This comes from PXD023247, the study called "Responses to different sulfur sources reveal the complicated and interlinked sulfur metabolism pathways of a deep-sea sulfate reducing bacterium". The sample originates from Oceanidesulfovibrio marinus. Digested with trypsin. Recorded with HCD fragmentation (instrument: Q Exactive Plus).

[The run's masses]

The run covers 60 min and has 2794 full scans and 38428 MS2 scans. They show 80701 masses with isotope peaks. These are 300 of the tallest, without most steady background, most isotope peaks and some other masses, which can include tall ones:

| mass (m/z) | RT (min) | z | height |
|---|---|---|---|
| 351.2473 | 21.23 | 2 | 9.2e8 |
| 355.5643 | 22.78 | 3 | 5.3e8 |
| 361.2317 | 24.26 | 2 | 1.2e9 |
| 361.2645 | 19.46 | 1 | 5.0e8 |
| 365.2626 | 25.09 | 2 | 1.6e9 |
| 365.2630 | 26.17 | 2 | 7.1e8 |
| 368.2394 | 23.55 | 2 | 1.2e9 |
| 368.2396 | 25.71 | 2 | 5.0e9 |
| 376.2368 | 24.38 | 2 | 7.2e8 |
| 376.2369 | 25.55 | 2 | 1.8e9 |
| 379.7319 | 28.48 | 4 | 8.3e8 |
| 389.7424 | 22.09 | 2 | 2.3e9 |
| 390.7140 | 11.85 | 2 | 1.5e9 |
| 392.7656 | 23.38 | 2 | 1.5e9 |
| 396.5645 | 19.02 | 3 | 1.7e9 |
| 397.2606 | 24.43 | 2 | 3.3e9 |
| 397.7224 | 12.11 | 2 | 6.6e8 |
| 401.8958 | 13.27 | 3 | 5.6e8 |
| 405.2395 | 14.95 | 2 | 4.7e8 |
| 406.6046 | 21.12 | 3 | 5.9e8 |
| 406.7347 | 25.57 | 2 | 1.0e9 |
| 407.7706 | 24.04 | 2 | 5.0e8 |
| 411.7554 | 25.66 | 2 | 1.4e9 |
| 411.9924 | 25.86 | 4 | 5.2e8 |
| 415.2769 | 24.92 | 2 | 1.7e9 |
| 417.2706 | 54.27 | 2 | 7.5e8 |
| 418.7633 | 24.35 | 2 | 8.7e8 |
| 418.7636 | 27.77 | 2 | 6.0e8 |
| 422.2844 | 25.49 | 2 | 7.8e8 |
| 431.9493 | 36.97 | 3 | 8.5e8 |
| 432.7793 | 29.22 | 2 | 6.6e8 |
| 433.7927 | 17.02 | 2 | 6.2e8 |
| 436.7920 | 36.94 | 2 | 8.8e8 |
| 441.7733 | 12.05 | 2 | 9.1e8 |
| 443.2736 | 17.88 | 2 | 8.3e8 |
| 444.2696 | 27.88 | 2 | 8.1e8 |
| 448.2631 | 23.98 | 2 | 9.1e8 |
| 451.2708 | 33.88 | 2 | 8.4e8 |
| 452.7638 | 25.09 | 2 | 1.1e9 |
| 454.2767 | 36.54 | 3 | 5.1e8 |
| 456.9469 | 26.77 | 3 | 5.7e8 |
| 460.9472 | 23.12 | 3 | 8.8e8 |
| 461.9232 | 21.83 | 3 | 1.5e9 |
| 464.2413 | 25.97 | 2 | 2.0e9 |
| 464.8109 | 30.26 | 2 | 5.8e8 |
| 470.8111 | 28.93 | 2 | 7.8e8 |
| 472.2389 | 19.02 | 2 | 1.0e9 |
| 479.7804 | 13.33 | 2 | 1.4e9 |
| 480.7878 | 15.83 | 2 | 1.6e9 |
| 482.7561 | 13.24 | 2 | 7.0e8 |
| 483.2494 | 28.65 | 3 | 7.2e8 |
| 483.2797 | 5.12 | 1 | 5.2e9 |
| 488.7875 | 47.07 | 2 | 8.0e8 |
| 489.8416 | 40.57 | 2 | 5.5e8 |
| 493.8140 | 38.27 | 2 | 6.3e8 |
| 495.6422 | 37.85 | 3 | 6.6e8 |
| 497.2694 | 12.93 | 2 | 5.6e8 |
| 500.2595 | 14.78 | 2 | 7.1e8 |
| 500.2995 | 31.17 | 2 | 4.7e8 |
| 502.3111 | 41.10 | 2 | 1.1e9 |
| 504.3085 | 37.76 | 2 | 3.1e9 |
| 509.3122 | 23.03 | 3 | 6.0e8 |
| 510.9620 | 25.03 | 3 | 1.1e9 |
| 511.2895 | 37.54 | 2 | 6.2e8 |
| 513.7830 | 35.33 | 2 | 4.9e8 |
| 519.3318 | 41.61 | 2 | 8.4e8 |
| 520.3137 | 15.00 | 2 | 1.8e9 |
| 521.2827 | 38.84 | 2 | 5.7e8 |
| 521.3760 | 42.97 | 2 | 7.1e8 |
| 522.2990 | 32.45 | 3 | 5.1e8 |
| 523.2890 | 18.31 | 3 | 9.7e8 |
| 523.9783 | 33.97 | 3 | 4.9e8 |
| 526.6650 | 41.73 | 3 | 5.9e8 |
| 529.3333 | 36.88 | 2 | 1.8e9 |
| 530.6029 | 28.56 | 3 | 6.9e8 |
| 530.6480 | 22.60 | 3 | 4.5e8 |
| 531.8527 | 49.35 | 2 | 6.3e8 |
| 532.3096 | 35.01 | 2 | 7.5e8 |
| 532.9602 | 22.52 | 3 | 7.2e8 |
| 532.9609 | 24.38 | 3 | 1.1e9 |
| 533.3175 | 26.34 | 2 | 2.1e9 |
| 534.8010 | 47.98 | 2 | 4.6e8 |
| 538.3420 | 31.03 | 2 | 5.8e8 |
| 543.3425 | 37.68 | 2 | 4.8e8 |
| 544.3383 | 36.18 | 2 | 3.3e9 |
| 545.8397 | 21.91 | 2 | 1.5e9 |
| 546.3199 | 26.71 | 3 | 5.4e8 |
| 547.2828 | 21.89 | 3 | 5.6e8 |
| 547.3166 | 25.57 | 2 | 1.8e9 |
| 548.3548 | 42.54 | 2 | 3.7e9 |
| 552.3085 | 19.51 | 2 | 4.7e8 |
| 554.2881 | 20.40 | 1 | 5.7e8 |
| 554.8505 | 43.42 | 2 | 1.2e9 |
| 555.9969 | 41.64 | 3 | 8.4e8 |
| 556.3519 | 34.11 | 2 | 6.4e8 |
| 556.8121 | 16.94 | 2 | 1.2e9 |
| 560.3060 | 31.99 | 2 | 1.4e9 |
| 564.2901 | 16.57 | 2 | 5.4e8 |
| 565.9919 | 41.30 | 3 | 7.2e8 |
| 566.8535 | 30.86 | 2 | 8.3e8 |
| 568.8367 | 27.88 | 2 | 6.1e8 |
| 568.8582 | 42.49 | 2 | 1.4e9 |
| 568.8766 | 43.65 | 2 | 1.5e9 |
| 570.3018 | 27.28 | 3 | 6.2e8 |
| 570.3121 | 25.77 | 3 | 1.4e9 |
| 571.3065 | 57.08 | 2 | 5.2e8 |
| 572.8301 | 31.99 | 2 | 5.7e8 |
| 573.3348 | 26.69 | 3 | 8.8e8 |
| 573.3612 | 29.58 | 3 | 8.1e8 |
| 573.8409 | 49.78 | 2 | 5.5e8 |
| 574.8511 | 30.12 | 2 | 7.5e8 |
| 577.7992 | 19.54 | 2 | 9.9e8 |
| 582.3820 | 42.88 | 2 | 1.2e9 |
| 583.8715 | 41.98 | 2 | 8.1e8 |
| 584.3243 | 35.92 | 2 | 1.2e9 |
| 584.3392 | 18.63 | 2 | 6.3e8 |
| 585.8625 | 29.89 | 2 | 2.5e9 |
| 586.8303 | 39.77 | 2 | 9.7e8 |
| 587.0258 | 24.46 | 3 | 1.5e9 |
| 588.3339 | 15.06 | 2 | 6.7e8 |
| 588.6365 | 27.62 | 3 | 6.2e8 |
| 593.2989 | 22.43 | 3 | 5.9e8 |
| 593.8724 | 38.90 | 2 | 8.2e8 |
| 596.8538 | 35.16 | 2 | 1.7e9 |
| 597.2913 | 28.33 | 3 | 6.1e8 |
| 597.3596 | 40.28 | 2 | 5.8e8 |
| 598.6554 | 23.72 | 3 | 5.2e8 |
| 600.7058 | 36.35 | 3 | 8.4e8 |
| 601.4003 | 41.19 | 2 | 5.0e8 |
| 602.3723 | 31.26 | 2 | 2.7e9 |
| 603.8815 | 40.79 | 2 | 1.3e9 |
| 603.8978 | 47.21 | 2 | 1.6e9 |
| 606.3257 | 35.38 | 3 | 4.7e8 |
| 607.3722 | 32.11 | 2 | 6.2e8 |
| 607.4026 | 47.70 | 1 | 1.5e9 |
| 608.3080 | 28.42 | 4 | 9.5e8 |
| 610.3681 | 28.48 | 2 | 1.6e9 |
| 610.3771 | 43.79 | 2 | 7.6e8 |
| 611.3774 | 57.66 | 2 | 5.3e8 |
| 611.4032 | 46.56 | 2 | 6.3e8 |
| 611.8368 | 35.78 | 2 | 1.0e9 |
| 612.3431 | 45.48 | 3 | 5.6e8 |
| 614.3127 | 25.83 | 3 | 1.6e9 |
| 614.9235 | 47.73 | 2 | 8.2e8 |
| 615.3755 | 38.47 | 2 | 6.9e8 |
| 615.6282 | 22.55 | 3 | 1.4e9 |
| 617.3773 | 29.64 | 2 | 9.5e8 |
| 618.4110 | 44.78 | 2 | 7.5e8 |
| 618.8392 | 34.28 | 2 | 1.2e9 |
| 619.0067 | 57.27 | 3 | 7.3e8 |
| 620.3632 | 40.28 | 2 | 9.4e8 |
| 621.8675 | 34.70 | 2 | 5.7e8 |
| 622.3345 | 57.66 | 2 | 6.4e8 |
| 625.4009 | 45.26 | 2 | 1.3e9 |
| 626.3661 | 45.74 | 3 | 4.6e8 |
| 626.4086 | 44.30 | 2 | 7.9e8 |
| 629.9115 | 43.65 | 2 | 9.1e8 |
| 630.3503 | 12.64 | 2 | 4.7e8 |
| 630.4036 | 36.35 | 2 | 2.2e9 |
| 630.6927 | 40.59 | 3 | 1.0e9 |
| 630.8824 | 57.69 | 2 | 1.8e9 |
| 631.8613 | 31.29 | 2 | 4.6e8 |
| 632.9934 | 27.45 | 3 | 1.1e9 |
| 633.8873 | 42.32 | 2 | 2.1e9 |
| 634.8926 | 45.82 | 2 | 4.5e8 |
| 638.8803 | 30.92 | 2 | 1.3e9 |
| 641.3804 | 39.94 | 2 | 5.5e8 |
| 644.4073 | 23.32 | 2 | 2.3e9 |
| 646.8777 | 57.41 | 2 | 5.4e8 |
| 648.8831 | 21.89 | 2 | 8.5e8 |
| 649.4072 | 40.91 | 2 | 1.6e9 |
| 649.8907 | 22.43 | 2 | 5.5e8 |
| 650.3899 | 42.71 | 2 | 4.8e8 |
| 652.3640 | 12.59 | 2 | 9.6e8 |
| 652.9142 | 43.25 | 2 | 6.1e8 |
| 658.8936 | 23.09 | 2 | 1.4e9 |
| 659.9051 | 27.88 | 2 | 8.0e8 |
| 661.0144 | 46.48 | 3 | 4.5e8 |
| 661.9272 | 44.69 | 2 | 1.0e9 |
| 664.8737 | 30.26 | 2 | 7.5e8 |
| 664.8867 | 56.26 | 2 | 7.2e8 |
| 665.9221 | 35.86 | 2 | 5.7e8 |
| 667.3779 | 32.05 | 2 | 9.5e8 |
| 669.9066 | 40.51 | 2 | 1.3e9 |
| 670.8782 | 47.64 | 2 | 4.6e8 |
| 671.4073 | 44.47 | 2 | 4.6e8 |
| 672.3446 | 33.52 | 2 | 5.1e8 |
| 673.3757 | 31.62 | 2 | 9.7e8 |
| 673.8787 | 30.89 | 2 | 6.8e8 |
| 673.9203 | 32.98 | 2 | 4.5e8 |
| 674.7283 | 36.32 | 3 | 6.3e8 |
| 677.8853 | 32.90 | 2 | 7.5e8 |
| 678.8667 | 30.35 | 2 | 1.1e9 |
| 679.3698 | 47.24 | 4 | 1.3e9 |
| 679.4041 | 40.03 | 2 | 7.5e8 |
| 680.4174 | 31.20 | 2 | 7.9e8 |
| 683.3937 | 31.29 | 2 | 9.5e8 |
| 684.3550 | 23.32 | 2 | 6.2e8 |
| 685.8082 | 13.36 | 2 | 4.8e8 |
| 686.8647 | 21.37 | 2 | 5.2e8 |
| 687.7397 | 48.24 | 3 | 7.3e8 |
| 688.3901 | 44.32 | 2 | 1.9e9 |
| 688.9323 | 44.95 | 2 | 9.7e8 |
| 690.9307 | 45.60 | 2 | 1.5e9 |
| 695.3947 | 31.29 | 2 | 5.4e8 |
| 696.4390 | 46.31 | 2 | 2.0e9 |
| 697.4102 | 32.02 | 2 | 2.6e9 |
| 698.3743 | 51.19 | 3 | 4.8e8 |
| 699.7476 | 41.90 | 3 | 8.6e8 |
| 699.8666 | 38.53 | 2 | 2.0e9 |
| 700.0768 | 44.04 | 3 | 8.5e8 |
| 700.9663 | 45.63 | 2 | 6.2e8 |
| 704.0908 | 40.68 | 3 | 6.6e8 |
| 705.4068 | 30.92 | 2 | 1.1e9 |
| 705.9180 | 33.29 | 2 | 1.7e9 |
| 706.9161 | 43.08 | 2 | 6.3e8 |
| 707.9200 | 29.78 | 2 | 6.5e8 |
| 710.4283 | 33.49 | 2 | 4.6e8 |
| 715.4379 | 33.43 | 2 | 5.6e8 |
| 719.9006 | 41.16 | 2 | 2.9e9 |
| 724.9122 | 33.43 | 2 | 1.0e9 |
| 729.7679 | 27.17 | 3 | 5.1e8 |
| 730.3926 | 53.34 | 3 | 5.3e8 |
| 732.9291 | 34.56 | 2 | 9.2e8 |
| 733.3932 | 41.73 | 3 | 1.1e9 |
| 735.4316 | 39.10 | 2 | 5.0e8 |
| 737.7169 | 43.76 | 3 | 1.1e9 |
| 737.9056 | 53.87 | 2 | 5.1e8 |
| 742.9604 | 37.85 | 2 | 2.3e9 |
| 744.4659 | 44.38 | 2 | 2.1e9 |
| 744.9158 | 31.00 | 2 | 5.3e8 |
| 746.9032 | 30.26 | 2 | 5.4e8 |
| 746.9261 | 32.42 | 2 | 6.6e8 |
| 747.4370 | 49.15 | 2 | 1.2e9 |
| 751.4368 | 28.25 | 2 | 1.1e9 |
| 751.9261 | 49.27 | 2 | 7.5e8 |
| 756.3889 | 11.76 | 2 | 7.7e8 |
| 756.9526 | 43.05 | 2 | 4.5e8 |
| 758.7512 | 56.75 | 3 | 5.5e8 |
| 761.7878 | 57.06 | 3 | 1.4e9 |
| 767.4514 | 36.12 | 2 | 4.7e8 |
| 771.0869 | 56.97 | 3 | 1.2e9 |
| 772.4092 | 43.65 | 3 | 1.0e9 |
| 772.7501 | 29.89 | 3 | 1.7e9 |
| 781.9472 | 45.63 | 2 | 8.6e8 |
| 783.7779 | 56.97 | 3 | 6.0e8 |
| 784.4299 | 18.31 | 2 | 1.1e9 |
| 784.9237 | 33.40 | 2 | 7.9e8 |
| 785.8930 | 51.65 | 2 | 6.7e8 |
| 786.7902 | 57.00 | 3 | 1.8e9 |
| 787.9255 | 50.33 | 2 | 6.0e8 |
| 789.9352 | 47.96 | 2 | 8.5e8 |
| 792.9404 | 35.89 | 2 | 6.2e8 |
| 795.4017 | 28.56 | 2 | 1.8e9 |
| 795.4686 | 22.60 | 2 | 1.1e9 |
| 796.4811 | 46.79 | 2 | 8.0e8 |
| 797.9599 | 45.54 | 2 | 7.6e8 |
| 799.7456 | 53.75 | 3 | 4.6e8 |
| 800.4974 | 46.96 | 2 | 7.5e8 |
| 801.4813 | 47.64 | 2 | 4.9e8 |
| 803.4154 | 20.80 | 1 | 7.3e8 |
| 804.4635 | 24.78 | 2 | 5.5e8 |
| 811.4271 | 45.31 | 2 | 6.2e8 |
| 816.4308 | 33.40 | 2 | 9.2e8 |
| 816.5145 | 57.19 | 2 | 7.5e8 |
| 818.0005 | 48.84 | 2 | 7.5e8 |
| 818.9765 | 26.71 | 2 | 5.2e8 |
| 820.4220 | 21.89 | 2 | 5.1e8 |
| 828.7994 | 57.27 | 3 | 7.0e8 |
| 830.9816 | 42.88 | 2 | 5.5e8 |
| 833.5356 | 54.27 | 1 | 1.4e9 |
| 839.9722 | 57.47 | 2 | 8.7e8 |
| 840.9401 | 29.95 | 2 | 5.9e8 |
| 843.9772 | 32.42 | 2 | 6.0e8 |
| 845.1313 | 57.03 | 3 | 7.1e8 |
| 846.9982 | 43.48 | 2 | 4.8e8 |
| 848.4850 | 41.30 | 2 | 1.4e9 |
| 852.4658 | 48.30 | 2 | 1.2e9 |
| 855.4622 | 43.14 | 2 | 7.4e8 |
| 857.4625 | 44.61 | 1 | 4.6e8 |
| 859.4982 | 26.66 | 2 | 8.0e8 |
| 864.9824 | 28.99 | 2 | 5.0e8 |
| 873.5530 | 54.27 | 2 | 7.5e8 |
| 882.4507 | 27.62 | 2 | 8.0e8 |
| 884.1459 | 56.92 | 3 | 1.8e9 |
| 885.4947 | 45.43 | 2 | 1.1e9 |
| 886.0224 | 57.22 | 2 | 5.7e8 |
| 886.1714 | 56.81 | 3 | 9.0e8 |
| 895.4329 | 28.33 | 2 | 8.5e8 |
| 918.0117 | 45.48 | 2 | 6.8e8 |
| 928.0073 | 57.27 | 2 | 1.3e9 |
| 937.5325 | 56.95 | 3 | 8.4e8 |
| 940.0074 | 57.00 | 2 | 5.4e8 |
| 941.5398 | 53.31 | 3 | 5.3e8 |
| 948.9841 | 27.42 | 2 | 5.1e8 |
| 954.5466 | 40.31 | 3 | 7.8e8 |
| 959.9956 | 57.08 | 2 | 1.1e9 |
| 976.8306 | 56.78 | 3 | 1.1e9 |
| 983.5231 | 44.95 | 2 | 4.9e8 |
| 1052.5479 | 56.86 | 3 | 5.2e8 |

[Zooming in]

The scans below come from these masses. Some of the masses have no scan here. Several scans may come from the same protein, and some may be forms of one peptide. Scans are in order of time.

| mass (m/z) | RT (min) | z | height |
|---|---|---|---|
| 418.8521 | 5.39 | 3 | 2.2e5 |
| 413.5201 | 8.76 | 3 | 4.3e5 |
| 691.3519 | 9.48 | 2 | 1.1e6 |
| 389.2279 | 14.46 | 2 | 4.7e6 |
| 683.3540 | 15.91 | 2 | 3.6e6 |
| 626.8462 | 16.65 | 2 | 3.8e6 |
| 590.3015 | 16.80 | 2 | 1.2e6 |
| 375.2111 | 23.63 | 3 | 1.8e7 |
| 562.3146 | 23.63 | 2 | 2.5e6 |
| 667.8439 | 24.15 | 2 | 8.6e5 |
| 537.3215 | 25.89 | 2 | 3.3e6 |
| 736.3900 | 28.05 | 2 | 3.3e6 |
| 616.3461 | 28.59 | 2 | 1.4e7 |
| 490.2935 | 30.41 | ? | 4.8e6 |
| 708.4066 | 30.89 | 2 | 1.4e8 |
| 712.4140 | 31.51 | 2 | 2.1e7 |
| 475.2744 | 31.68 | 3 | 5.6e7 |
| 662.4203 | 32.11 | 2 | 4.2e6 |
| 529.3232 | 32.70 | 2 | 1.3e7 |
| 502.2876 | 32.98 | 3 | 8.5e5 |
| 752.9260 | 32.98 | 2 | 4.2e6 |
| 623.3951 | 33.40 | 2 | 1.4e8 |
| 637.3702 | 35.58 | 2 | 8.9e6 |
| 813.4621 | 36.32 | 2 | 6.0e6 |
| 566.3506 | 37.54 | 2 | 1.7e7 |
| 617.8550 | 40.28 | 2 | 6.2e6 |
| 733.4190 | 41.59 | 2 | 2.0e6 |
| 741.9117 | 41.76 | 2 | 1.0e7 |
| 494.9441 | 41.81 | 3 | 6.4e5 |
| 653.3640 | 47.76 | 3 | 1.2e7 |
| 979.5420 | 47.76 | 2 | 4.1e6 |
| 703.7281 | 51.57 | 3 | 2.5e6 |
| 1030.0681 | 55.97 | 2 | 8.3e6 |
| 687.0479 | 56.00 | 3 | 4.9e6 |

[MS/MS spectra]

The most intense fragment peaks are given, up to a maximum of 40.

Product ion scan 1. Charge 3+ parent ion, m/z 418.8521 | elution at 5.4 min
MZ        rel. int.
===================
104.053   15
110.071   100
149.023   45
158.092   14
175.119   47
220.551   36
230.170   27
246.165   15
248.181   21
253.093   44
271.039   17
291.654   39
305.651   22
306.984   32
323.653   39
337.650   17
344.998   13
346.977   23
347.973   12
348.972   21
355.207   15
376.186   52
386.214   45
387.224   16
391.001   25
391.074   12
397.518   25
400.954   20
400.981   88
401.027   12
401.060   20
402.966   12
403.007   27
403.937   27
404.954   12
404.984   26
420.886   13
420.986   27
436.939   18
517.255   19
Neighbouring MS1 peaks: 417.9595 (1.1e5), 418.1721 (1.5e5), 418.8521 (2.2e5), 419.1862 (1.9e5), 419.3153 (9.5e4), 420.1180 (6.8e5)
Call: [TMT6plex]-C[Carbamidomethyl]M[Oxidation]HM[Oxidation]AGMR
Certainty: leaning, 65%
Could also be: [TMT6plex]-C[Carbamidomethyl]M[Oxidation]HMAGM[Oxidation]R - doubtful, 15%; [TMT6plex]-C[Carbamidomethyl]MHM[Oxidation]AGM[Oxidation]R - doubtful, 5%
Too few site-determining ions to place the modification firmly.
Annotated peaks for the first candidate: 175.119: y1, 337.650: b3++, 158.092: y1-NH3, 517.255: y5-CH4SO, 397.518: precursor-CH4SO+++, 104.053: imm M, 110.071: imm H, 230.170: intact tag

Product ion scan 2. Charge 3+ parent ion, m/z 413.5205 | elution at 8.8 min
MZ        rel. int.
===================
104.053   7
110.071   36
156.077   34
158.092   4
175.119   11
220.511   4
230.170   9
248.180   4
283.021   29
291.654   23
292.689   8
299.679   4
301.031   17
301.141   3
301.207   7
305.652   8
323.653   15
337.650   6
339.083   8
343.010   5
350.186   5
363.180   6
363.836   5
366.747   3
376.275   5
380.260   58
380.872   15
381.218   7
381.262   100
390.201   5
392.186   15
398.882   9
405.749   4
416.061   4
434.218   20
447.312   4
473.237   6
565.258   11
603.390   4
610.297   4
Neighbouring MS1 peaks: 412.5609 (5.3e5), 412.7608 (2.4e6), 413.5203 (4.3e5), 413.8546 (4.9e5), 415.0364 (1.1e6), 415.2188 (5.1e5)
Call: [TMT6plex]-C[Carbamidomethyl]M[Oxidation]HMAGMR
Certainty: confident, 98%
Could also be: -
Annotated peaks: 175.119: y1, 363.180: y3, 434.218: y4, 565.258: y5, 390.201: b1, 337.650: b3++, 158.092: y1-NH3, 473.237: b2-CH4SO, 610.297: b3-CH4SO, 392.186: precursor-CH4SO+++, 104.053: imm M, 110.071: imm H, 230.170: intact tag

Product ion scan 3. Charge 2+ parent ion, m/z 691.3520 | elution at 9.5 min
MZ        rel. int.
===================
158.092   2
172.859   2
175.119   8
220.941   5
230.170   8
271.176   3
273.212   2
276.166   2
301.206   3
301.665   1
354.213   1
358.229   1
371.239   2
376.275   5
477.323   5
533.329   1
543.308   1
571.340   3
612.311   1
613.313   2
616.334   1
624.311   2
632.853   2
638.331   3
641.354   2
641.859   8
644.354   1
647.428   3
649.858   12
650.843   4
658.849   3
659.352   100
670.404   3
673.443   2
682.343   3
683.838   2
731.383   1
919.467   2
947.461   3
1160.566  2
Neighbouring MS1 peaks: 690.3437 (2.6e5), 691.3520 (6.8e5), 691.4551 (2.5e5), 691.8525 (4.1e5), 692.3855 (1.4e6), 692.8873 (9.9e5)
Call: [TMT6plex]-ANQTSSEM[Oxidation]LR
Certainty: fairly confident, 90%
Could also be: -
Annotated peaks: 175.119: y1, 301.206: b1, 543.308: b3, 644.354: b4, 731.383: b5, 947.461: b7, 158.092: y1-NH3, 271.176: y2-NH3, 371.239: y3-CH4SO, 273.212: a1, 919.467: a7, 659.352: precursor-CH4SO++, 682.343: precursor-H2O++, 230.170: intact tag

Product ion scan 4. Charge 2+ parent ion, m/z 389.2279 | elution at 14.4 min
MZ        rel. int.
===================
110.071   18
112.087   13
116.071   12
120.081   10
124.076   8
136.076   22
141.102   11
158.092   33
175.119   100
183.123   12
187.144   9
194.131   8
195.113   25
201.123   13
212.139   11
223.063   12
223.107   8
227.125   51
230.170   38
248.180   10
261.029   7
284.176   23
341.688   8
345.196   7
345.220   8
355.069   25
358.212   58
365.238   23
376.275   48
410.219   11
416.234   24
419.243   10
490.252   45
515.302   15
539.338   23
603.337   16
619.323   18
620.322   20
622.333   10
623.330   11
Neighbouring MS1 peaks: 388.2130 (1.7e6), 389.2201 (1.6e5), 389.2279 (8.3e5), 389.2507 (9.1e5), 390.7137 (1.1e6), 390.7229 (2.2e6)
Call: unassigned

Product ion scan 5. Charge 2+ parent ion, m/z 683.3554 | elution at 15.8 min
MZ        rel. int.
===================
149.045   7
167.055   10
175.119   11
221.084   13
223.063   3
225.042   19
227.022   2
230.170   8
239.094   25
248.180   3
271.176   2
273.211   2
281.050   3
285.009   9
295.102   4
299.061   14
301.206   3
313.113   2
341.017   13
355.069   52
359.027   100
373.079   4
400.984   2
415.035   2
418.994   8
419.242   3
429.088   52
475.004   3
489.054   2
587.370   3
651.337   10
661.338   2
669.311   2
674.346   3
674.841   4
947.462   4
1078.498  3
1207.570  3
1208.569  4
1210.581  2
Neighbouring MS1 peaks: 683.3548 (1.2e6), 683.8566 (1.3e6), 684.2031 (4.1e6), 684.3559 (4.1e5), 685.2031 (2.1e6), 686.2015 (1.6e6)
Relative to scan 3, this peptide measures about 15.99 Da lighter. Recurring here: scan 3's b1, b7 and y1.
Call: [TMT6plex]-ANQTSSEMLR
Certainty: fairly confident, 90%
Could also be: -
Annotated peaks: 175.119: y1, 419.242: y3, 301.206: b1, 947.462: b7, 1078.498: b8, 271.176: y2-NH3, 273.211: a1, 674.346: precursor-H2O++, 674.841: precursor-NH3++, 230.170: intact tag

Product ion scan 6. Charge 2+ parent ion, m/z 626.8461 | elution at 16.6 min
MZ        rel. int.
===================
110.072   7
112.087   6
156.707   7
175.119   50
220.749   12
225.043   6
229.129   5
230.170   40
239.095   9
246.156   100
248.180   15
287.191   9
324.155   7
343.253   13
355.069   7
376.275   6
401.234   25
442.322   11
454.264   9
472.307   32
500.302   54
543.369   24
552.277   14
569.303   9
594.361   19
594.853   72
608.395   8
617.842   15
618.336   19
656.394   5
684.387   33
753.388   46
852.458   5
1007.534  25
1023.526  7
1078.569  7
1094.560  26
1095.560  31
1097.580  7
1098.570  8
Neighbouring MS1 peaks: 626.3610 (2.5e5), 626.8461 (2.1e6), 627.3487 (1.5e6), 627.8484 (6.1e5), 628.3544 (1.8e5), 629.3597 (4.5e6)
Call: [TMT6plex]-GNVPSPPEAR
Certainty: confident, 99%
Could also be: -
Annotated peaks: 175.119: y1, 246.156: y2, 569.303: y5, 753.388: y7, 852.458: y8, 287.191: b1, 401.234: b2, 500.302: b3, 684.387: b5, 1007.534: b8, 1078.569: b9, 229.129: y2-NH3, 552.277: y5-NH3, 472.307: a3, 656.394: a5, 617.842: precursor-H2O++, 618.336: precursor-NH3++, 324.155: int PPE, 112.087: imm R-NH3, 230.170: intact tag

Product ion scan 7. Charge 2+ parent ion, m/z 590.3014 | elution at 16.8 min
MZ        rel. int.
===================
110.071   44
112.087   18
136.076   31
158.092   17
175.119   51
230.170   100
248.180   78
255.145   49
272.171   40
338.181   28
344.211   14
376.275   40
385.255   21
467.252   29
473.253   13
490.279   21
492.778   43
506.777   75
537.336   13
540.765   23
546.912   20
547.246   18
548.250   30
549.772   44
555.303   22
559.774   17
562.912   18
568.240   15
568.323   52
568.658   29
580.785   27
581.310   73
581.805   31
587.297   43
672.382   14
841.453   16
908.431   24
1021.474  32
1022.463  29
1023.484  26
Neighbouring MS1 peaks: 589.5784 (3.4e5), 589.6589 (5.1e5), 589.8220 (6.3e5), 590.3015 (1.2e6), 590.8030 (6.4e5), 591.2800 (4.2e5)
Call: [TMT6plex]-DQNSPAYR
Certainty: tentative, 50%
Could also be: -
Annotated peaks: 175.119: y1, 338.181: y2, 473.253: b2, 587.297: b3, 158.092: y1-NH3, 112.087: imm R-NH3, 136.076: imm Y, 230.170: intact tag

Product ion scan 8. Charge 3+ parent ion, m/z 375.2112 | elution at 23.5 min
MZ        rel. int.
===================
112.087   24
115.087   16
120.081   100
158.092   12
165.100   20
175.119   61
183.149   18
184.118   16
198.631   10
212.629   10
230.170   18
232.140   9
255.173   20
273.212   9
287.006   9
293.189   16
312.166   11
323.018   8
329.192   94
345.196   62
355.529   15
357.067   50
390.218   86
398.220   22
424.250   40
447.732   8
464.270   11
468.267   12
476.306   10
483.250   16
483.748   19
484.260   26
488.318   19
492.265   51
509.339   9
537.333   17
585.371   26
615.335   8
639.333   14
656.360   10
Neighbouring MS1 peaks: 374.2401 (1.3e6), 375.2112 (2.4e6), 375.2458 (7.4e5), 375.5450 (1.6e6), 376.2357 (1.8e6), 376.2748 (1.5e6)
Call: [TMT6plex]-DFFRPGR
Certainty: confident, 99%
Could also be: -
Annotated peaks: 175.119: y1, 232.140: y2, 329.192: y3, 165.100: y3++, 390.218: y6++, 345.196: b1, 492.265: b2, 639.333: b3, 398.220: b4++, 158.092: y1-NH3, 312.166: y3-NH3, 468.267: y4-NH3, 615.335: y5-NH3, 464.270: a2, 112.087: imm R-NH3, 120.081: imm F, 230.170: intact tag

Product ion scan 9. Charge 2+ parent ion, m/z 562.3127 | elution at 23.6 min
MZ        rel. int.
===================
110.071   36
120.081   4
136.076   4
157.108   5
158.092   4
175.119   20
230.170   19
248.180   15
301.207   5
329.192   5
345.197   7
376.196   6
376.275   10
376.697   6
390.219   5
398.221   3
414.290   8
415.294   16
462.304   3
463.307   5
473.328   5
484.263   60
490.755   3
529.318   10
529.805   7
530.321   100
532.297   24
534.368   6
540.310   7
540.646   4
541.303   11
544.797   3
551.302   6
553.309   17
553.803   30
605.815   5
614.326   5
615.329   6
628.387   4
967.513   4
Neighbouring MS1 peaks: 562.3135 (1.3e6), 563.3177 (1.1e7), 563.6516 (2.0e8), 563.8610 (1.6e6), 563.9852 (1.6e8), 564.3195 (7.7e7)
The same neutral mass as scan 8, at another charge and at about the same time. The peaks in common include scan 8's b1, b4++, y1, y3 and y6++.
Call: [TMT6plex]-DFFRPGR
Certainty: fairly confident, 85%
Could also be: -
Annotated peaks: 175.119: y1, 329.192: y3, 390.219: y6++, 345.197: b1, 398.221: b4++, 157.108: y1-H2O, 158.092: y1-NH3, 553.309: precursor-H2O++, 553.803: precursor-NH3++, 120.081: imm F, 230.170: intact tag

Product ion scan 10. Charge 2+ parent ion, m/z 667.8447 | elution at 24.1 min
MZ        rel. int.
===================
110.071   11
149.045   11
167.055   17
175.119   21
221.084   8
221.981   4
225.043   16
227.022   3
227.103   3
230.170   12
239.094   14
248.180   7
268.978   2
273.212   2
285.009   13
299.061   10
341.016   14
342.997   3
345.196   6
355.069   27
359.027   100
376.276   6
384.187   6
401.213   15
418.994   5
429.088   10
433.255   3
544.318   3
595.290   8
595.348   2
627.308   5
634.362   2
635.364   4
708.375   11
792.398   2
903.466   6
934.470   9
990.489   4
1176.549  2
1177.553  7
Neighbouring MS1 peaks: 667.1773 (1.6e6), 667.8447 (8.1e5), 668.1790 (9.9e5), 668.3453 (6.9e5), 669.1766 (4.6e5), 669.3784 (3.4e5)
Call: none found

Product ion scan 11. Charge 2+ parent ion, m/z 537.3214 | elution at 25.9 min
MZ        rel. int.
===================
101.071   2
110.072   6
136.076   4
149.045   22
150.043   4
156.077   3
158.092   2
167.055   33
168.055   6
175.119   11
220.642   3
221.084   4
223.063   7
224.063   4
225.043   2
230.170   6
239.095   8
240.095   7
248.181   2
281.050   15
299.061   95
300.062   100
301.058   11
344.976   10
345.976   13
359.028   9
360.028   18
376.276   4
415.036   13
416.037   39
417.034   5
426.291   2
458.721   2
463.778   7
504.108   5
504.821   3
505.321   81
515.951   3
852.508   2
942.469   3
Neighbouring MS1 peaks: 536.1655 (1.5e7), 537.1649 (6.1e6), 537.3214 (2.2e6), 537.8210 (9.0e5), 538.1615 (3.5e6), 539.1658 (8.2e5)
Call: [TMT6plex]-M[Oxidation]LPAQLR
Certainty: tentative, 60%
Could also be: -
Annotated peaks: 175.119: y1, 158.092: y1-NH3, 426.291: b2-CH4SO, 505.321: precursor-CH4SO++, 101.071: imm Q, 230.170: intact tag

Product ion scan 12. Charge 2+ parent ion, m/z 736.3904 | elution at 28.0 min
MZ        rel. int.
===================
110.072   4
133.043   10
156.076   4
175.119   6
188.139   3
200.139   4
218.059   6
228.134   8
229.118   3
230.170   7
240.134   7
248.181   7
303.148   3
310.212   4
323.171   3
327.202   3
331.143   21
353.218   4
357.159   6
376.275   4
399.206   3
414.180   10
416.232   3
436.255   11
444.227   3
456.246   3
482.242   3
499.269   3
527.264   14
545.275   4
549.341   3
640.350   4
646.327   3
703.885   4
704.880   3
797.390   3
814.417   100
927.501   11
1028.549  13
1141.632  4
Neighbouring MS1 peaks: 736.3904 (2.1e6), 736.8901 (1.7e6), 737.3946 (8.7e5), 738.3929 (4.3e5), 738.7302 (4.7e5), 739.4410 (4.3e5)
Call: LGC[Carbamidomethyl]LTIPAGAGNTAR
Certainty: fairly confident, 90%
Could also be: -
Annotated peaks: 175.119: y1, 646.327: y7, 814.417: y9, 927.501: y10, 1028.549: y11, 1141.632: y12, 331.143: b3, 444.227: b4, 545.275: b5, 797.390: y9-NH3, 527.264: b5-H2O, 640.350: b6-H2O, 303.148: a3, 416.232: a4, 218.059: int GC[Carbamidomethyl], 133.043: imm C(cam)

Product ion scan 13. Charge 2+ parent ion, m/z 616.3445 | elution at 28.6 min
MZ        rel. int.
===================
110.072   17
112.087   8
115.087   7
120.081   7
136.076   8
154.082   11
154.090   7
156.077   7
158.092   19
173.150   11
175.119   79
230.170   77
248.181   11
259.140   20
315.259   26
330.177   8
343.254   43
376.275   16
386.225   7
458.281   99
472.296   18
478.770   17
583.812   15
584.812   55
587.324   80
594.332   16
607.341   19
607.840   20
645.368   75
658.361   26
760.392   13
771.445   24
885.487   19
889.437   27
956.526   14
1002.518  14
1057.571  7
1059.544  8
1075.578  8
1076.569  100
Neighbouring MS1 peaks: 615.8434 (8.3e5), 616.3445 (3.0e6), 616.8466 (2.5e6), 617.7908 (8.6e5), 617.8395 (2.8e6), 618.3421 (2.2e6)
Call: [TMT6plex]-DEIAAVQTR
Certainty: fairly confident, 85%
Could also be: -
Annotated peaks: 175.119: y1, 645.368: y6, 587.324: b3, 658.361: b4, 956.526: b7, 1057.571: b8, 158.092: y1-NH3, 259.140: y2-NH3, 607.341: precursor-H2O++, 112.087: imm R-NH3, 230.170: intact tag, 607.840: precursor-H2O++ M+1

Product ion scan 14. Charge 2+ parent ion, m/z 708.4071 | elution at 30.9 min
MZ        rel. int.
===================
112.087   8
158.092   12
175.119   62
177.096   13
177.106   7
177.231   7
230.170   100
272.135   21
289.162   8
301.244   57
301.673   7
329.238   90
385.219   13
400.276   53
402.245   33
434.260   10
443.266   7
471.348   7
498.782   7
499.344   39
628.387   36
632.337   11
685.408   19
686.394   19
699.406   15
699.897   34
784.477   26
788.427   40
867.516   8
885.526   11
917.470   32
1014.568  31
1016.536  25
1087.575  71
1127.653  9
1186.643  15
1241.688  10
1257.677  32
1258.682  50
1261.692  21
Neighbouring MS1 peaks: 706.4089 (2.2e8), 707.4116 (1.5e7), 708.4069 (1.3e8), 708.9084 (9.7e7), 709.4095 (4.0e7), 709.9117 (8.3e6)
Call: [TMT6plex]-VAVEGVTELNR
Certainty: confident, 99%
Could also be: -
Annotated peaks: 175.119: y1, 289.162: y2, 402.245: y3, 632.337: y5, 788.427: y7, 917.470: y8, 1016.536: y9, 1087.575: y10, 329.238: b1, 400.276: b2, 499.344: b3, 628.387: b4, 685.408: b5, 784.477: b6, 885.526: b7, 1014.568: b8, 1127.653: b9, 1241.688: b10, 158.092: y1-NH3, 272.135: y2-NH3, 385.219: y3-NH3, 867.516: b7-H2O, 301.244: a1, 471.348: a3, 699.406: precursor-H2O++, 699.897: precursor-NH3++, 112.087: imm R-NH3, 230.170: intact tag

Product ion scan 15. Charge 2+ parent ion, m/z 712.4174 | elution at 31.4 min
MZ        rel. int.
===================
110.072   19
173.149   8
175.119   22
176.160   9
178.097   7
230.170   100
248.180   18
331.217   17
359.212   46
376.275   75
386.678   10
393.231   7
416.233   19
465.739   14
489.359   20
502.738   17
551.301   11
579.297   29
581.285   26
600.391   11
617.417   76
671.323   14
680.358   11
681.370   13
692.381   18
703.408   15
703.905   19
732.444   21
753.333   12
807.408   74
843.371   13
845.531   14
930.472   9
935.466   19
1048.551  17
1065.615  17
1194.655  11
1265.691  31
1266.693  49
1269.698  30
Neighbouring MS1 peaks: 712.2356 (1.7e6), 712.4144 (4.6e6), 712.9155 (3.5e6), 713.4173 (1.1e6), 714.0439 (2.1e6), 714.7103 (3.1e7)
Call: [TMT6plex]-EGYIDQIK[TMT6plex]
Certainty: confident, 99%
Could also be: -
Annotated peaks: 376.275: y1, 489.359: y2, 617.417: y3, 732.444: y4, 845.531: y5, 1065.615: y7, 359.212: b1, 416.233: b2, 579.297: b3, 692.381: b4, 807.408: b5, 935.466: b6, 1048.551: b7, 600.391: y3-NH3, 331.217: a1, 551.301: a3, 703.408: precursor-H2O++, 703.905: precursor-NH3++, 230.170: intact tag

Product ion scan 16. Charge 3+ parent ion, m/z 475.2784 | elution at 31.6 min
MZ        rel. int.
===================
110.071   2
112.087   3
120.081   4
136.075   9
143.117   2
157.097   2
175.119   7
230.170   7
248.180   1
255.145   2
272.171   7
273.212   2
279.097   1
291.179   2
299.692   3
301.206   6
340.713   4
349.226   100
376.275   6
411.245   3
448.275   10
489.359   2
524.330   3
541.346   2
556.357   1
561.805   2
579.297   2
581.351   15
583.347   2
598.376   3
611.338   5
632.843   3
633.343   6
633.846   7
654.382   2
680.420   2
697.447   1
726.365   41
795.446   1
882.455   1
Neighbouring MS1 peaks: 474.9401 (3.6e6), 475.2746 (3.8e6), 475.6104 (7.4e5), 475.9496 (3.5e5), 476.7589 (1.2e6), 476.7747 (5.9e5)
Call: [TMT6plex]-AFYDVGLRPR as its M+1 isotope
Certainty: fairly confident, 90%
Could also be: -
Annotated peaks: 175.119: y1, 272.171: y2, 598.376: y5, 299.692: y5++, 697.447: y6, 349.226: y6++, 561.805: y9++, 301.206: b1, 448.275: b2, 611.338: b3, 726.365: b4, 882.455: b6, 255.145: y2-NH3, 411.245: y3-NH3, 524.330: y4-NH3, 581.351: y5-NH3, 291.179: y5-NH3++, 680.420: y6-NH3, 340.713: y6-NH3++, 795.446: y7-NH3, 273.212: a1, 583.347: a3, 157.097: int VG, 279.097: int YD, 112.087: imm R-NH3, 120.081: imm F, 136.075: imm Y, 230.170: intact tag

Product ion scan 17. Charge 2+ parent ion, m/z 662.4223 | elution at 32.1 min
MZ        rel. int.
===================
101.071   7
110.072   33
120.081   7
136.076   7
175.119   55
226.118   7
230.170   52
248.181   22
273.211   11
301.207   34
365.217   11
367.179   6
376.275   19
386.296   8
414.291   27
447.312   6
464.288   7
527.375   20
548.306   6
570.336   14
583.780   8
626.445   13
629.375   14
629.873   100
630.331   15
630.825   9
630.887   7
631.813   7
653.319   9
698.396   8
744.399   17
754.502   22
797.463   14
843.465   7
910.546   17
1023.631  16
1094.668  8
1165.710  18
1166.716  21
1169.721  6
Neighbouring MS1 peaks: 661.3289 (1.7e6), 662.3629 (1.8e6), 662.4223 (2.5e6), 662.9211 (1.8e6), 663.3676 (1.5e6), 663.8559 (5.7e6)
Call: [TMT6plex]-AIIVQPAGAVR
Certainty: confident, 99%
Could also be: -
Annotated peaks: 175.119: y1, 570.336: y6, 698.396: y7, 797.463: y8, 910.546: y9, 1023.631: y10, 301.207: b1, 414.291: b2, 527.375: b3, 626.445: b4, 754.502: b5, 273.211: a1, 386.296: a2, 226.118: int PAG, 101.071: imm Q, 230.170: intact tag

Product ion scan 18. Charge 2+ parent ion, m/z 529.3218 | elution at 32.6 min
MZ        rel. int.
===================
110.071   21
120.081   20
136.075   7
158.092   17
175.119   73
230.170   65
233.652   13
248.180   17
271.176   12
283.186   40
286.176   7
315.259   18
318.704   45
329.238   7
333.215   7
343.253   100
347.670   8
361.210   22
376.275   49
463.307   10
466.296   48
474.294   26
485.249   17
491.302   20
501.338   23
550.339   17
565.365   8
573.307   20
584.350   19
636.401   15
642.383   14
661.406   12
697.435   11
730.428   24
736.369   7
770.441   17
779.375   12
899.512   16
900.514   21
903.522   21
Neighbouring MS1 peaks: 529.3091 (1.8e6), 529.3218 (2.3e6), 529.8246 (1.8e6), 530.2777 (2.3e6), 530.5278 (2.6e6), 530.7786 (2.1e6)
Call: [TMT6plex]-MLPAQLR
Certainty: confident, 99%
Could also be: -
Annotated peaks: 175.119: y1, 584.350: y5, 697.435: y6, 361.210: b1, 474.294: b2, 642.383: b4, 770.441: b5, 158.092: y1-NH3, 271.176: y2-NH3, 333.215: a1, 230.170: intact tag

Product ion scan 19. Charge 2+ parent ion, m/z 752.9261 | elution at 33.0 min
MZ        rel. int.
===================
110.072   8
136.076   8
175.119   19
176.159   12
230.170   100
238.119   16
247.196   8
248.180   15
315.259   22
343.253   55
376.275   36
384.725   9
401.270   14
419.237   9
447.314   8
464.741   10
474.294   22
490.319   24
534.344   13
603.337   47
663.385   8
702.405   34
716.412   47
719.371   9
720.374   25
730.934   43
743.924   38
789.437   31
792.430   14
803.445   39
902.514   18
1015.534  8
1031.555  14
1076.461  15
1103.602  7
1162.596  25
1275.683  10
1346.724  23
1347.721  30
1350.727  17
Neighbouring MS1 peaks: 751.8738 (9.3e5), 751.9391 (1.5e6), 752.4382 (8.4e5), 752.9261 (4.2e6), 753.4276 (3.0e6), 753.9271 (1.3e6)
Call: [TMT6plex]-LMEVSPENK[TMT6plex]
Certainty: confident, 99%
Could also be: -
Annotated peaks: 376.275: y1, 490.319: y2, 716.412: y4, 803.445: y5, 902.514: y6, 1031.555: y7, 1162.596: y8, 343.253: b1, 474.294: b2, 603.337: b3, 702.405: b4, 789.437: b5, 1015.534: b7, 315.259: a1, 743.924: precursor-H2O++, 230.170: intact tag

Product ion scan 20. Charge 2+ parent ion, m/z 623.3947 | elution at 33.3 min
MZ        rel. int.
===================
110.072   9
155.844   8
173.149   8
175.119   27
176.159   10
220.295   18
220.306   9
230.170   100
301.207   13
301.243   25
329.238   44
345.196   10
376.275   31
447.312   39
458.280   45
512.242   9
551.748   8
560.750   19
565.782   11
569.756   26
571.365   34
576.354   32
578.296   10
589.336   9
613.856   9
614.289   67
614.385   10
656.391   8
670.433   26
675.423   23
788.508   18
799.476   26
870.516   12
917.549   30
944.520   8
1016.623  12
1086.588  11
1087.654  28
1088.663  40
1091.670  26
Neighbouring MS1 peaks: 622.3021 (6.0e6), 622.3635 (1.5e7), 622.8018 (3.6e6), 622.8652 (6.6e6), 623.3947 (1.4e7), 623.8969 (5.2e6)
Call: [TMT6plex]-VELVEAK[TMT6plex]
Certainty: confident, 99%
Could also be: -
Annotated peaks: 376.275: y1, 447.312: y2, 576.354: y3, 675.423: y4, 788.508: y5, 917.549: y6, 329.238: b1, 458.280: b2, 571.365: b3, 670.433: b4, 799.476: b5, 870.516: b6, 301.243: a1, 614.385: precursor-H2O++, 230.170: intact tag

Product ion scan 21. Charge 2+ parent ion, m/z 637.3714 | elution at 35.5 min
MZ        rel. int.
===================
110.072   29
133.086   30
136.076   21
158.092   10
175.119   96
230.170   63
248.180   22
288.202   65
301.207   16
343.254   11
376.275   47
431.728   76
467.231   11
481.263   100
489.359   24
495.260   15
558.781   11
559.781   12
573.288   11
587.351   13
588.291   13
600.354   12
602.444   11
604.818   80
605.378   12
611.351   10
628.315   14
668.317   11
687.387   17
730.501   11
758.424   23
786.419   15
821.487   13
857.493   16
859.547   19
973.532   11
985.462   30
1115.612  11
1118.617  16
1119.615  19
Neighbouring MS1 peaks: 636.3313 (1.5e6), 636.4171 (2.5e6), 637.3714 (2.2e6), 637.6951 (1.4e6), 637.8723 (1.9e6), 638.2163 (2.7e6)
Call: [TMT6plex]-ASAVEAVLER
Certainty: confident, 99%
Could also be: -
Annotated peaks: 175.119: y1, 587.351: y5, 973.532: y9, 301.207: b1, 687.387: b5, 758.424: b6, 857.493: b7, 158.092: y1-NH3, 230.170: intact tag

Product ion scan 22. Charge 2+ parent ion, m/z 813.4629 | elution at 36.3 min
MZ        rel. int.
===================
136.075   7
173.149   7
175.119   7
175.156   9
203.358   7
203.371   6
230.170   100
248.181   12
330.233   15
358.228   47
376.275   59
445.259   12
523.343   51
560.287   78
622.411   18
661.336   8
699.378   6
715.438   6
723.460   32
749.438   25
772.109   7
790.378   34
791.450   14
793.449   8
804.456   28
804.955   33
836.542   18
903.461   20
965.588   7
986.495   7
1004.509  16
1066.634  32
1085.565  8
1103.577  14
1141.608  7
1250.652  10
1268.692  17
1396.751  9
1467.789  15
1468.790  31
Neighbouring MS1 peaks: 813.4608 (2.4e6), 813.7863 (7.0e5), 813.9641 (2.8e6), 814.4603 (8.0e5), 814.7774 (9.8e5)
Call: [TMT6plex]-QSDTEITVFK[TMT6plex]
Certainty: confident, 99%
Could also be: -
Annotated peaks: 376.275: y1, 523.343: y2, 622.411: y3, 723.460: y4, 836.542: y5, 965.588: y6, 1066.634: y7, 1268.692: y9, 358.228: b1, 445.259: b2, 560.287: b3, 661.336: b4, 790.378: b5, 903.461: b6, 1004.509: b7, 1103.577: b8, 1250.652: b9, 986.495: b7-H2O, 1085.565: b8-H2O, 330.233: a1, 804.456: precursor-H2O++, 804.955: precursor-NH3++, 230.170: intact tag

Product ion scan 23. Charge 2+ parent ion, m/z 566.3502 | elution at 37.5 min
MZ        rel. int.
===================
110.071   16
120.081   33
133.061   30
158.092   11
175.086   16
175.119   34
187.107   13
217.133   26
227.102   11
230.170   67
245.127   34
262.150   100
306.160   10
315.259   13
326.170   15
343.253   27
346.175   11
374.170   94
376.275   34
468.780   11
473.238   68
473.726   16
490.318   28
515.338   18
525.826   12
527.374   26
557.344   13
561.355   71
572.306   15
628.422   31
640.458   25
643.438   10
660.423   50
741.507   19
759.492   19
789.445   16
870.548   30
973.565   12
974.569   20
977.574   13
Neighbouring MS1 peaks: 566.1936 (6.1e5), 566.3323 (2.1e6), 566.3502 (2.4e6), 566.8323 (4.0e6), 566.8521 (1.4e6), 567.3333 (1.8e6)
Call: [TMT6plex]-LTAIIESR
Certainty: confident, 99%
Could also be: -
Annotated peaks: 175.119: y1, 262.150: y2, 789.445: y7, 343.253: b1, 515.338: b3, 628.422: b4, 741.507: b5, 870.548: b6, 158.092: y1-NH3, 245.127: y2-NH3, 374.170: y3-NH3, 315.259: a1, 557.344: precursor-H2O++, 230.170: intact tag

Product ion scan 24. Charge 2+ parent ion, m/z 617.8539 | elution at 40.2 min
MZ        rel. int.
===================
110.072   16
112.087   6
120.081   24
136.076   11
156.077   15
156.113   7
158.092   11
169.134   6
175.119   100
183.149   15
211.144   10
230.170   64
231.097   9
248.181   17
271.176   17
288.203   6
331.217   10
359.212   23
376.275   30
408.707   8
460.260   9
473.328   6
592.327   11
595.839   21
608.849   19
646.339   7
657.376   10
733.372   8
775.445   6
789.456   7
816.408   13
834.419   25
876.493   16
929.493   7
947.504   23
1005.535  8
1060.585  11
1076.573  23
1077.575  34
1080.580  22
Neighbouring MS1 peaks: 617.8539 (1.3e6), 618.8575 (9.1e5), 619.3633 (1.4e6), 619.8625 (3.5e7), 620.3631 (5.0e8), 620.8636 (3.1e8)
Call: [TMT6plex]-ETWSTLLR
Certainty: confident, 99%
Could also be: -
Annotated peaks: 175.119: y1, 288.203: y2, 775.445: y6, 876.493: y7, 359.212: b1, 460.260: b2, 646.339: b3, 733.372: b4, 834.419: b5, 947.504: b6, 1060.585: b7, 158.092: y1-NH3, 271.176: y2-NH3, 816.408: b5-H2O, 929.493: b6-H2O, 331.217: a1, 608.849: precursor-H2O++, 112.087: imm R-NH3, 230.170: intact tag

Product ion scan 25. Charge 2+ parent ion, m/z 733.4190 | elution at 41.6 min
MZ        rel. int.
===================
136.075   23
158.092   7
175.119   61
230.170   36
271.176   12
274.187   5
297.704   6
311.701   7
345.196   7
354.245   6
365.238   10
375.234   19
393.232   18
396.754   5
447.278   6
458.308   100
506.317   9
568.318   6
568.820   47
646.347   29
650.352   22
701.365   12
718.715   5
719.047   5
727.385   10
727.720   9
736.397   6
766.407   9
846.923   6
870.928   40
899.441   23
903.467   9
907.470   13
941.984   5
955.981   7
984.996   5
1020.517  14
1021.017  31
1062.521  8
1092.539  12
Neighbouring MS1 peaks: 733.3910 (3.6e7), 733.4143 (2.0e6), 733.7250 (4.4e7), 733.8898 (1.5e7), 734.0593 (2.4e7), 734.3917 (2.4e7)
Call: [TMT6plex]-ELLVPSYPYR
Certainty: doubtful, 30%
Could also be: -
Annotated peaks: 175.119: y1, 158.092: y1-NH3, 136.075: imm Y, 230.170: intact tag

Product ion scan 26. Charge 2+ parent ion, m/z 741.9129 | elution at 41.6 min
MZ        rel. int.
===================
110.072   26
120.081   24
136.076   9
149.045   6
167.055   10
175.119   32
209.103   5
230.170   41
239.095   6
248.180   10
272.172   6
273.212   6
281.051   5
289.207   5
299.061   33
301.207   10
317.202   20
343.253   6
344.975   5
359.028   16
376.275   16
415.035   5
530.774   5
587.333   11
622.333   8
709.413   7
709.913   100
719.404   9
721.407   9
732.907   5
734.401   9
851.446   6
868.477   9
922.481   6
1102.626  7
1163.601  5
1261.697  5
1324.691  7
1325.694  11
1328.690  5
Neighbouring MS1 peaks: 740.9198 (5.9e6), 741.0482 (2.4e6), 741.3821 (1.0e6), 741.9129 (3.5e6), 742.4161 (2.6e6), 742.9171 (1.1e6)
Call: [TMT6plex]-AYSAVFPTLER
Certainty: confident, 99%
Could also be: -
Annotated peaks: 175.119: y1, 301.207: b1, 622.333: b4, 721.407: b5, 868.477: b6, 273.212: a1, 732.907: precursor-H2O++, 120.081: imm F, 136.076: imm Y, 230.170: intact tag

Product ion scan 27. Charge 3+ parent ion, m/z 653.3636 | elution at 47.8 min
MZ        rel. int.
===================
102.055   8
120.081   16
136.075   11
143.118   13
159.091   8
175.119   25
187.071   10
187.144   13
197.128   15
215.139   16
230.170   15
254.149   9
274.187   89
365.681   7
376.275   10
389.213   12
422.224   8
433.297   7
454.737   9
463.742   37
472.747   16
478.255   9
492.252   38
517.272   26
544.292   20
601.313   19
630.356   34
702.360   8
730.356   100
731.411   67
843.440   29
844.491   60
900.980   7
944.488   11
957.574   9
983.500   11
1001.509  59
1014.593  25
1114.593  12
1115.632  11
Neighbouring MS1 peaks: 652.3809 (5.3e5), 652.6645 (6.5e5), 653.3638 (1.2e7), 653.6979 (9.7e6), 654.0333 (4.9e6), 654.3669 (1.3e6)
Call: [TMT6plex]-NEAGELTGILTIQDVR
Certainty: confident, 99%
Could also be: -
Annotated peaks: 175.119: y1, 274.187: y2, 389.213: y3, 517.272: y4, 630.356: y5, 731.411: y6, 844.491: y7, 957.574: y8, 1014.593: y9, 1115.632: y10, 544.292: b3, 601.313: b4, 730.356: b5, 843.440: b6, 944.488: b7, 1001.509: b8, 1114.593: b9, 983.500: b8-H2O, 702.360: a5, 187.071: int GE, 187.144: int LT-CO, 197.128: int LT-H2O, 215.139: int LT, 102.055: imm E, 230.170: intact tag

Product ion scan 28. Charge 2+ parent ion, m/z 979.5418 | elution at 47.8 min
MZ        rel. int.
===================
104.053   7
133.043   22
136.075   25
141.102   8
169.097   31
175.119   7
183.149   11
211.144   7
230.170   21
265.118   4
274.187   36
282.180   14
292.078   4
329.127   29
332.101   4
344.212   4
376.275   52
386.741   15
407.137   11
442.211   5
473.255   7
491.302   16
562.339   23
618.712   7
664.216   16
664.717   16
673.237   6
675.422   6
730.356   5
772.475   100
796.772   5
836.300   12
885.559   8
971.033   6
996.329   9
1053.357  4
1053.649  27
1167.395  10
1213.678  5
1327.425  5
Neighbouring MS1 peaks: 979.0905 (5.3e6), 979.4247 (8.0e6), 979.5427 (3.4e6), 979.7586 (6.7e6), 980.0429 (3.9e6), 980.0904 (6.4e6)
The same neutral mass as scan 27, in a different charge state and at about the same time. The peaks in common include scan 27's b5, y1 and y2.
Call: [TMT6plex]-NEAGELTGILTIQDVR
Certainty: fairly confident, 90%
Could also be: -
Annotated peaks: 175.119: y1, 274.187: y2, 344.212: b1, 473.255: b2, 730.356: b5, 971.033: precursor-NH3++, 230.170: intact tag

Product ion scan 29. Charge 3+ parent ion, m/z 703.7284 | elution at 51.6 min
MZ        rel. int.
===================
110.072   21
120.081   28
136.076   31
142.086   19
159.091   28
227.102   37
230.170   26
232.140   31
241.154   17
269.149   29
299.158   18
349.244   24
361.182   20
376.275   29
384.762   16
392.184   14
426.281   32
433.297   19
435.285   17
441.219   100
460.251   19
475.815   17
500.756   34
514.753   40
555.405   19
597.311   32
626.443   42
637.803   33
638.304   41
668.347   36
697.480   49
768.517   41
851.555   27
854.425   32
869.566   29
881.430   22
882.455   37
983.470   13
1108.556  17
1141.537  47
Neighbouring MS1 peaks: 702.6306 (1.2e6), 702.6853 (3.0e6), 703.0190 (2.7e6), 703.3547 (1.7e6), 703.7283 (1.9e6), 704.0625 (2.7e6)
Call: [TMT6plex]-LVLAAATVGTEWAHVEGR
Certainty: confident, 99%
Could also be: -
Annotated peaks: 232.140: y2, 361.182: y3, 460.251: y4, 597.311: y5, 299.158: y5++, 668.347: y6, 854.425: y7, 983.470: y8, 1141.537: y10, 555.405: b3, 626.443: b4, 697.480: b5, 768.517: b6, 869.566: b7, 851.555: b7-H2O, 110.072: imm H, 159.091: imm W, 230.170: intact tag

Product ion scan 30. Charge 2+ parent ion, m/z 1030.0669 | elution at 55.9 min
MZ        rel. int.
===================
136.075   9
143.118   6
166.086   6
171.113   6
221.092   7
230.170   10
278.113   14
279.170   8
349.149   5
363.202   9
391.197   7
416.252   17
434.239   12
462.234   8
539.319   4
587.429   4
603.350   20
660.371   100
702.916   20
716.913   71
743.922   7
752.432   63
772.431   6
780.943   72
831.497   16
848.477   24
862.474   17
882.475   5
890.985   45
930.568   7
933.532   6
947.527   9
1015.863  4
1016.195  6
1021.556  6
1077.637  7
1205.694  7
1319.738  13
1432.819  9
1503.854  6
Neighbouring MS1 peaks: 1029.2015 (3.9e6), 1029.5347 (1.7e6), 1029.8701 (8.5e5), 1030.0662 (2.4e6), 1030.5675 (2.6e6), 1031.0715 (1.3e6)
Call: [TMT6plex]-K[TMT6plex]EDVFQNIAGYGLF
Certainty: confident, 99%
Could also be: -
Annotated peaks: 166.086: y1, 279.170: y2, 587.429: b1, 831.497: b3, 930.568: b4, 1077.637: b5, 1205.694: b6, 1319.738: b7, 660.371: b7++, 1432.819: b8, 716.913: b8++, 1503.854: b9, 752.432: b9++, 780.943: b10++, 862.474: b11++, 890.985: b12++, 947.527: b13++, 743.922: b9-NH3++, 772.431: b10-NH3++, 882.475: b12-NH3++, 1021.556: precursor-NH3++, 143.118: int GL-CO, 171.113: int GL, 221.092: int GY, 278.113: int GYG, 349.149: int AGYG, 391.197: int GYGL, 136.075: imm Y, 230.170: intact tag

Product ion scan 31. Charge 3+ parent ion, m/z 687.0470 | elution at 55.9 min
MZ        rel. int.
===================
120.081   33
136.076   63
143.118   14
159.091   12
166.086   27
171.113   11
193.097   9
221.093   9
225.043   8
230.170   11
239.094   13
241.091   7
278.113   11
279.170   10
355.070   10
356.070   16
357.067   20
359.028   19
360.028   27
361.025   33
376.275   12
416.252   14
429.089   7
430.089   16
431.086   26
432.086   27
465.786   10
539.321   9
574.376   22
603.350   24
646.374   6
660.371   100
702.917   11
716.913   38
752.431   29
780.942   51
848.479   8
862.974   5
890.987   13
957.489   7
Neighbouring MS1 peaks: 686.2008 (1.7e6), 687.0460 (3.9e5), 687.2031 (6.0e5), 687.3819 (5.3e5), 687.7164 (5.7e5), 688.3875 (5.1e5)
Same neutral mass as scan 30, at another charge and at about the same time. Shared peaks include scan 30's b7++, b8++, b9++, b10++, b12++, y1 and y2.
Call: [TMT6plex]-K[TMT6plex]EDVFQNIAGYGLF
Certainty: confident, 99%
Could also be: -
Annotated peaks: 166.086: y1, 279.170: y2, 416.252: b3++, 465.786: b4++, 539.321: b5++, 603.350: b6++, 660.371: b7++, 716.913: b8++, 752.431: b9++, 780.942: b10++, 890.987: b12++, 143.118: int GL-CO, 171.113: int GL, 193.097: int GY-CO, 221.093: int GY, 278.113: int GYG, 120.081: imm F, 136.076: imm Y, 230.170: intact tag

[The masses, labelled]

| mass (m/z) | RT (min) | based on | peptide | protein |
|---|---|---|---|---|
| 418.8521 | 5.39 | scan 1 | [TMT6plex]-C[Carbamidomethyl]M[Oxidation]HM[Oxidation]AGMR (site uncertain) | Phenylacetate-coenzyme A ligase (A0ABX6NKJ6) |
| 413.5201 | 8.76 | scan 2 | [TMT6plex]-C[Carbamidomethyl]M[Oxidation]HMAGMR | Phenylacetate-coenzyme A ligase (A0ABX6NKJ6) |
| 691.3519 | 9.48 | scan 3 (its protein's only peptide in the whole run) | [TMT6plex]-ANQTSSEM[Oxidation]LR | histidine kinase (A0ABX6NB41) (rests on one peptide) |
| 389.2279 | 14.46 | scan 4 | unlabelled | - |
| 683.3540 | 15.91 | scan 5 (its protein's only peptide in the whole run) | [TMT6plex]-ANQTSSEMLR | histidine kinase (A0ABX6NB41) (rests on one peptide) |
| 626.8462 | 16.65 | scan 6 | [TMT6plex]-GNVPSPPEAR | 4Fe-4S binding protein (A0ABX6NJ06) |
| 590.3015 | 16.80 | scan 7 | [TMT6plex]-DQNSPAYR (uncertain) | tolQ, if the peptide is right |
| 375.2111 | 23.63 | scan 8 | [TMT6plex]-DFFRPGR | Chloride channel protein (A0A6P1ZMN5) |
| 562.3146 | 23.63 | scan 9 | [TMT6plex]-DFFRPGR | Chloride channel protein (A0A6P1ZMN5) |
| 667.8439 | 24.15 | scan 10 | unlabelled | - |
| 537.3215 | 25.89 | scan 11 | [TMT6plex]-M[Oxidation]LPAQLR (uncertain) | Chloride channel protein (A0A6P1ZMN5), if the peptide is right |
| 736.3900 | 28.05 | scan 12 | LGC[Carbamidomethyl]LTIPAGAGNTAR | Phenylacetate-coenzyme A ligase (A0ABX6NKJ6) |
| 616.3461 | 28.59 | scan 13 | [TMT6plex]-DEIAAVQTR | Phenylacetate-coenzyme A ligase (A0ABX6NKJ6) |
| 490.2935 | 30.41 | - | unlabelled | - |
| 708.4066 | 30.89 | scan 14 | [TMT6plex]-VAVEGVTELNR | tolQ |
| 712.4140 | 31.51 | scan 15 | [TMT6plex]-EGYIDQIK[TMT6plex] | Phenylacetate-coenzyme A ligase (A0ABX6NKJ6) |
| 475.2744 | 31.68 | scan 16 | [TMT6plex]-AFYDVGLRPR as its M+1 isotope | - |
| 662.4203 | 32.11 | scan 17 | [TMT6plex]-AIIVQPAGAVR | 4Fe-4S binding protein (A0ABX6NJ06) |
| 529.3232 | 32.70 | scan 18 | [TMT6plex]-MLPAQLR | Chloride channel protein (A0A6P1ZMN5) |
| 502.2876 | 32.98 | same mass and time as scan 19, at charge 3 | [TMT6plex]-LMEVSPENK[TMT6plex] | EAL domain-containing protein (A0A6P1ZLF3) |
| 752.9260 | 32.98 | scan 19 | [TMT6plex]-LMEVSPENK[TMT6plex] | EAL domain-containing protein (A0A6P1ZLF3) |
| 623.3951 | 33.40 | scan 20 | [TMT6plex]-VELVEAK[TMT6plex] | Phenylacetate-coenzyme A ligase (A0ABX6NKJ6) |
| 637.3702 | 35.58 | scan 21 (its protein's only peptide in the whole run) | [TMT6plex]-ASAVEAVLER | Uncharacterized protein (A0A6P1ZG95) (rests on one peptide) |
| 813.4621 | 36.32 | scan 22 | [TMT6plex]-QSDTEITVFK[TMT6plex] | Ornithine cyclodeaminase (A0ABX6NFQ2) |
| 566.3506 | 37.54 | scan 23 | [TMT6plex]-LTAIIESR | Ornithine cyclodeaminase (A0ABX6NFQ2) |
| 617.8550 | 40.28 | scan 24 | [TMT6plex]-ETWSTLLR | EAL domain-containing protein (A0A6P1ZLF3) |
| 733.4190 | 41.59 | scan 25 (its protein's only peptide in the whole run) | [TMT6plex]-ELLVPSYPYR (only a guess) | Type II toxin-antitoxin system RelE/ParE family toxin (A0A6P1ZMN7), if the peptide is right (rests on one peptide) |
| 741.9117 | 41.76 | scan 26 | [TMT6plex]-AYSAVFPTLER | Ornithine cyclodeaminase (A0ABX6NFQ2) |
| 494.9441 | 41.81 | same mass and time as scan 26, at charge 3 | [TMT6plex]-AYSAVFPTLER | Ornithine cyclodeaminase (A0ABX6NFQ2) |
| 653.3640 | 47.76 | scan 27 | [TMT6plex]-NEAGELTGILTIQDVR | Chloride channel protein (A0A6P1ZMN5) |
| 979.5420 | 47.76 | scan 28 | [TMT6plex]-NEAGELTGILTIQDVR | Chloride channel protein (A0A6P1ZMN5) |
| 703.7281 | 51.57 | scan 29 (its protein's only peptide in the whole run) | [TMT6plex]-LVLAAATVGTEWAHVEGR | DUF503 domain-containing protein (A0A6P1ZI33) (rests on one peptide) |
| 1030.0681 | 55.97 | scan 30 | [TMT6plex]-K[TMT6plex]EDVFQNIAGYGLF | Phenylacetate-coenzyme A ligase (A0ABX6NKJ6) |
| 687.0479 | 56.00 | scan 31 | [TMT6plex]-K[TMT6plex]EDVFQNIAGYGLF | Phenylacetate-coenzyme A ligase (A0ABX6NKJ6) |

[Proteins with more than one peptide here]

- Scans 1, 2, 12, 13, 15, 20, 30 and 31: 6 peptides of Phenylacetate-coenzyme A ligase (E8L03_17220, A0ABX6NKJ6). These scans cover residues 13-21, 116-137, 150-164, 362-369 and 407-413 of its 433 residues.
- Scans 6 and 17: 2 peptides of 4Fe-4S binding protein (E8L03_17330, A0ABX6NJ06). These scans cover residues 317-326 and 519-529 of its 675 residues.
- Scans 8, 9, 18, 27 and 28: 3 peptides of Chloride channel protein (DQK91_03190, A0A6P1ZMN5). These scans cover residues 1-7, 473-479 and 508-523 of its 602 residues. Scan 11 may belong here too.
- Scans 19 and 24: 2 peptides of EAL domain-containing protein (DQK91_01495, A0A6P1ZLF3). These scans cover residues 373-380 and 802-810 of its 871 residues.
- Scans 22, 23 and 26: 3 peptides of Ornithine cyclodeaminase (E8L03_11110, A0ABX6NFQ2). These scans cover residues 92-99, 140-150 and 281-290 of its 312 residues.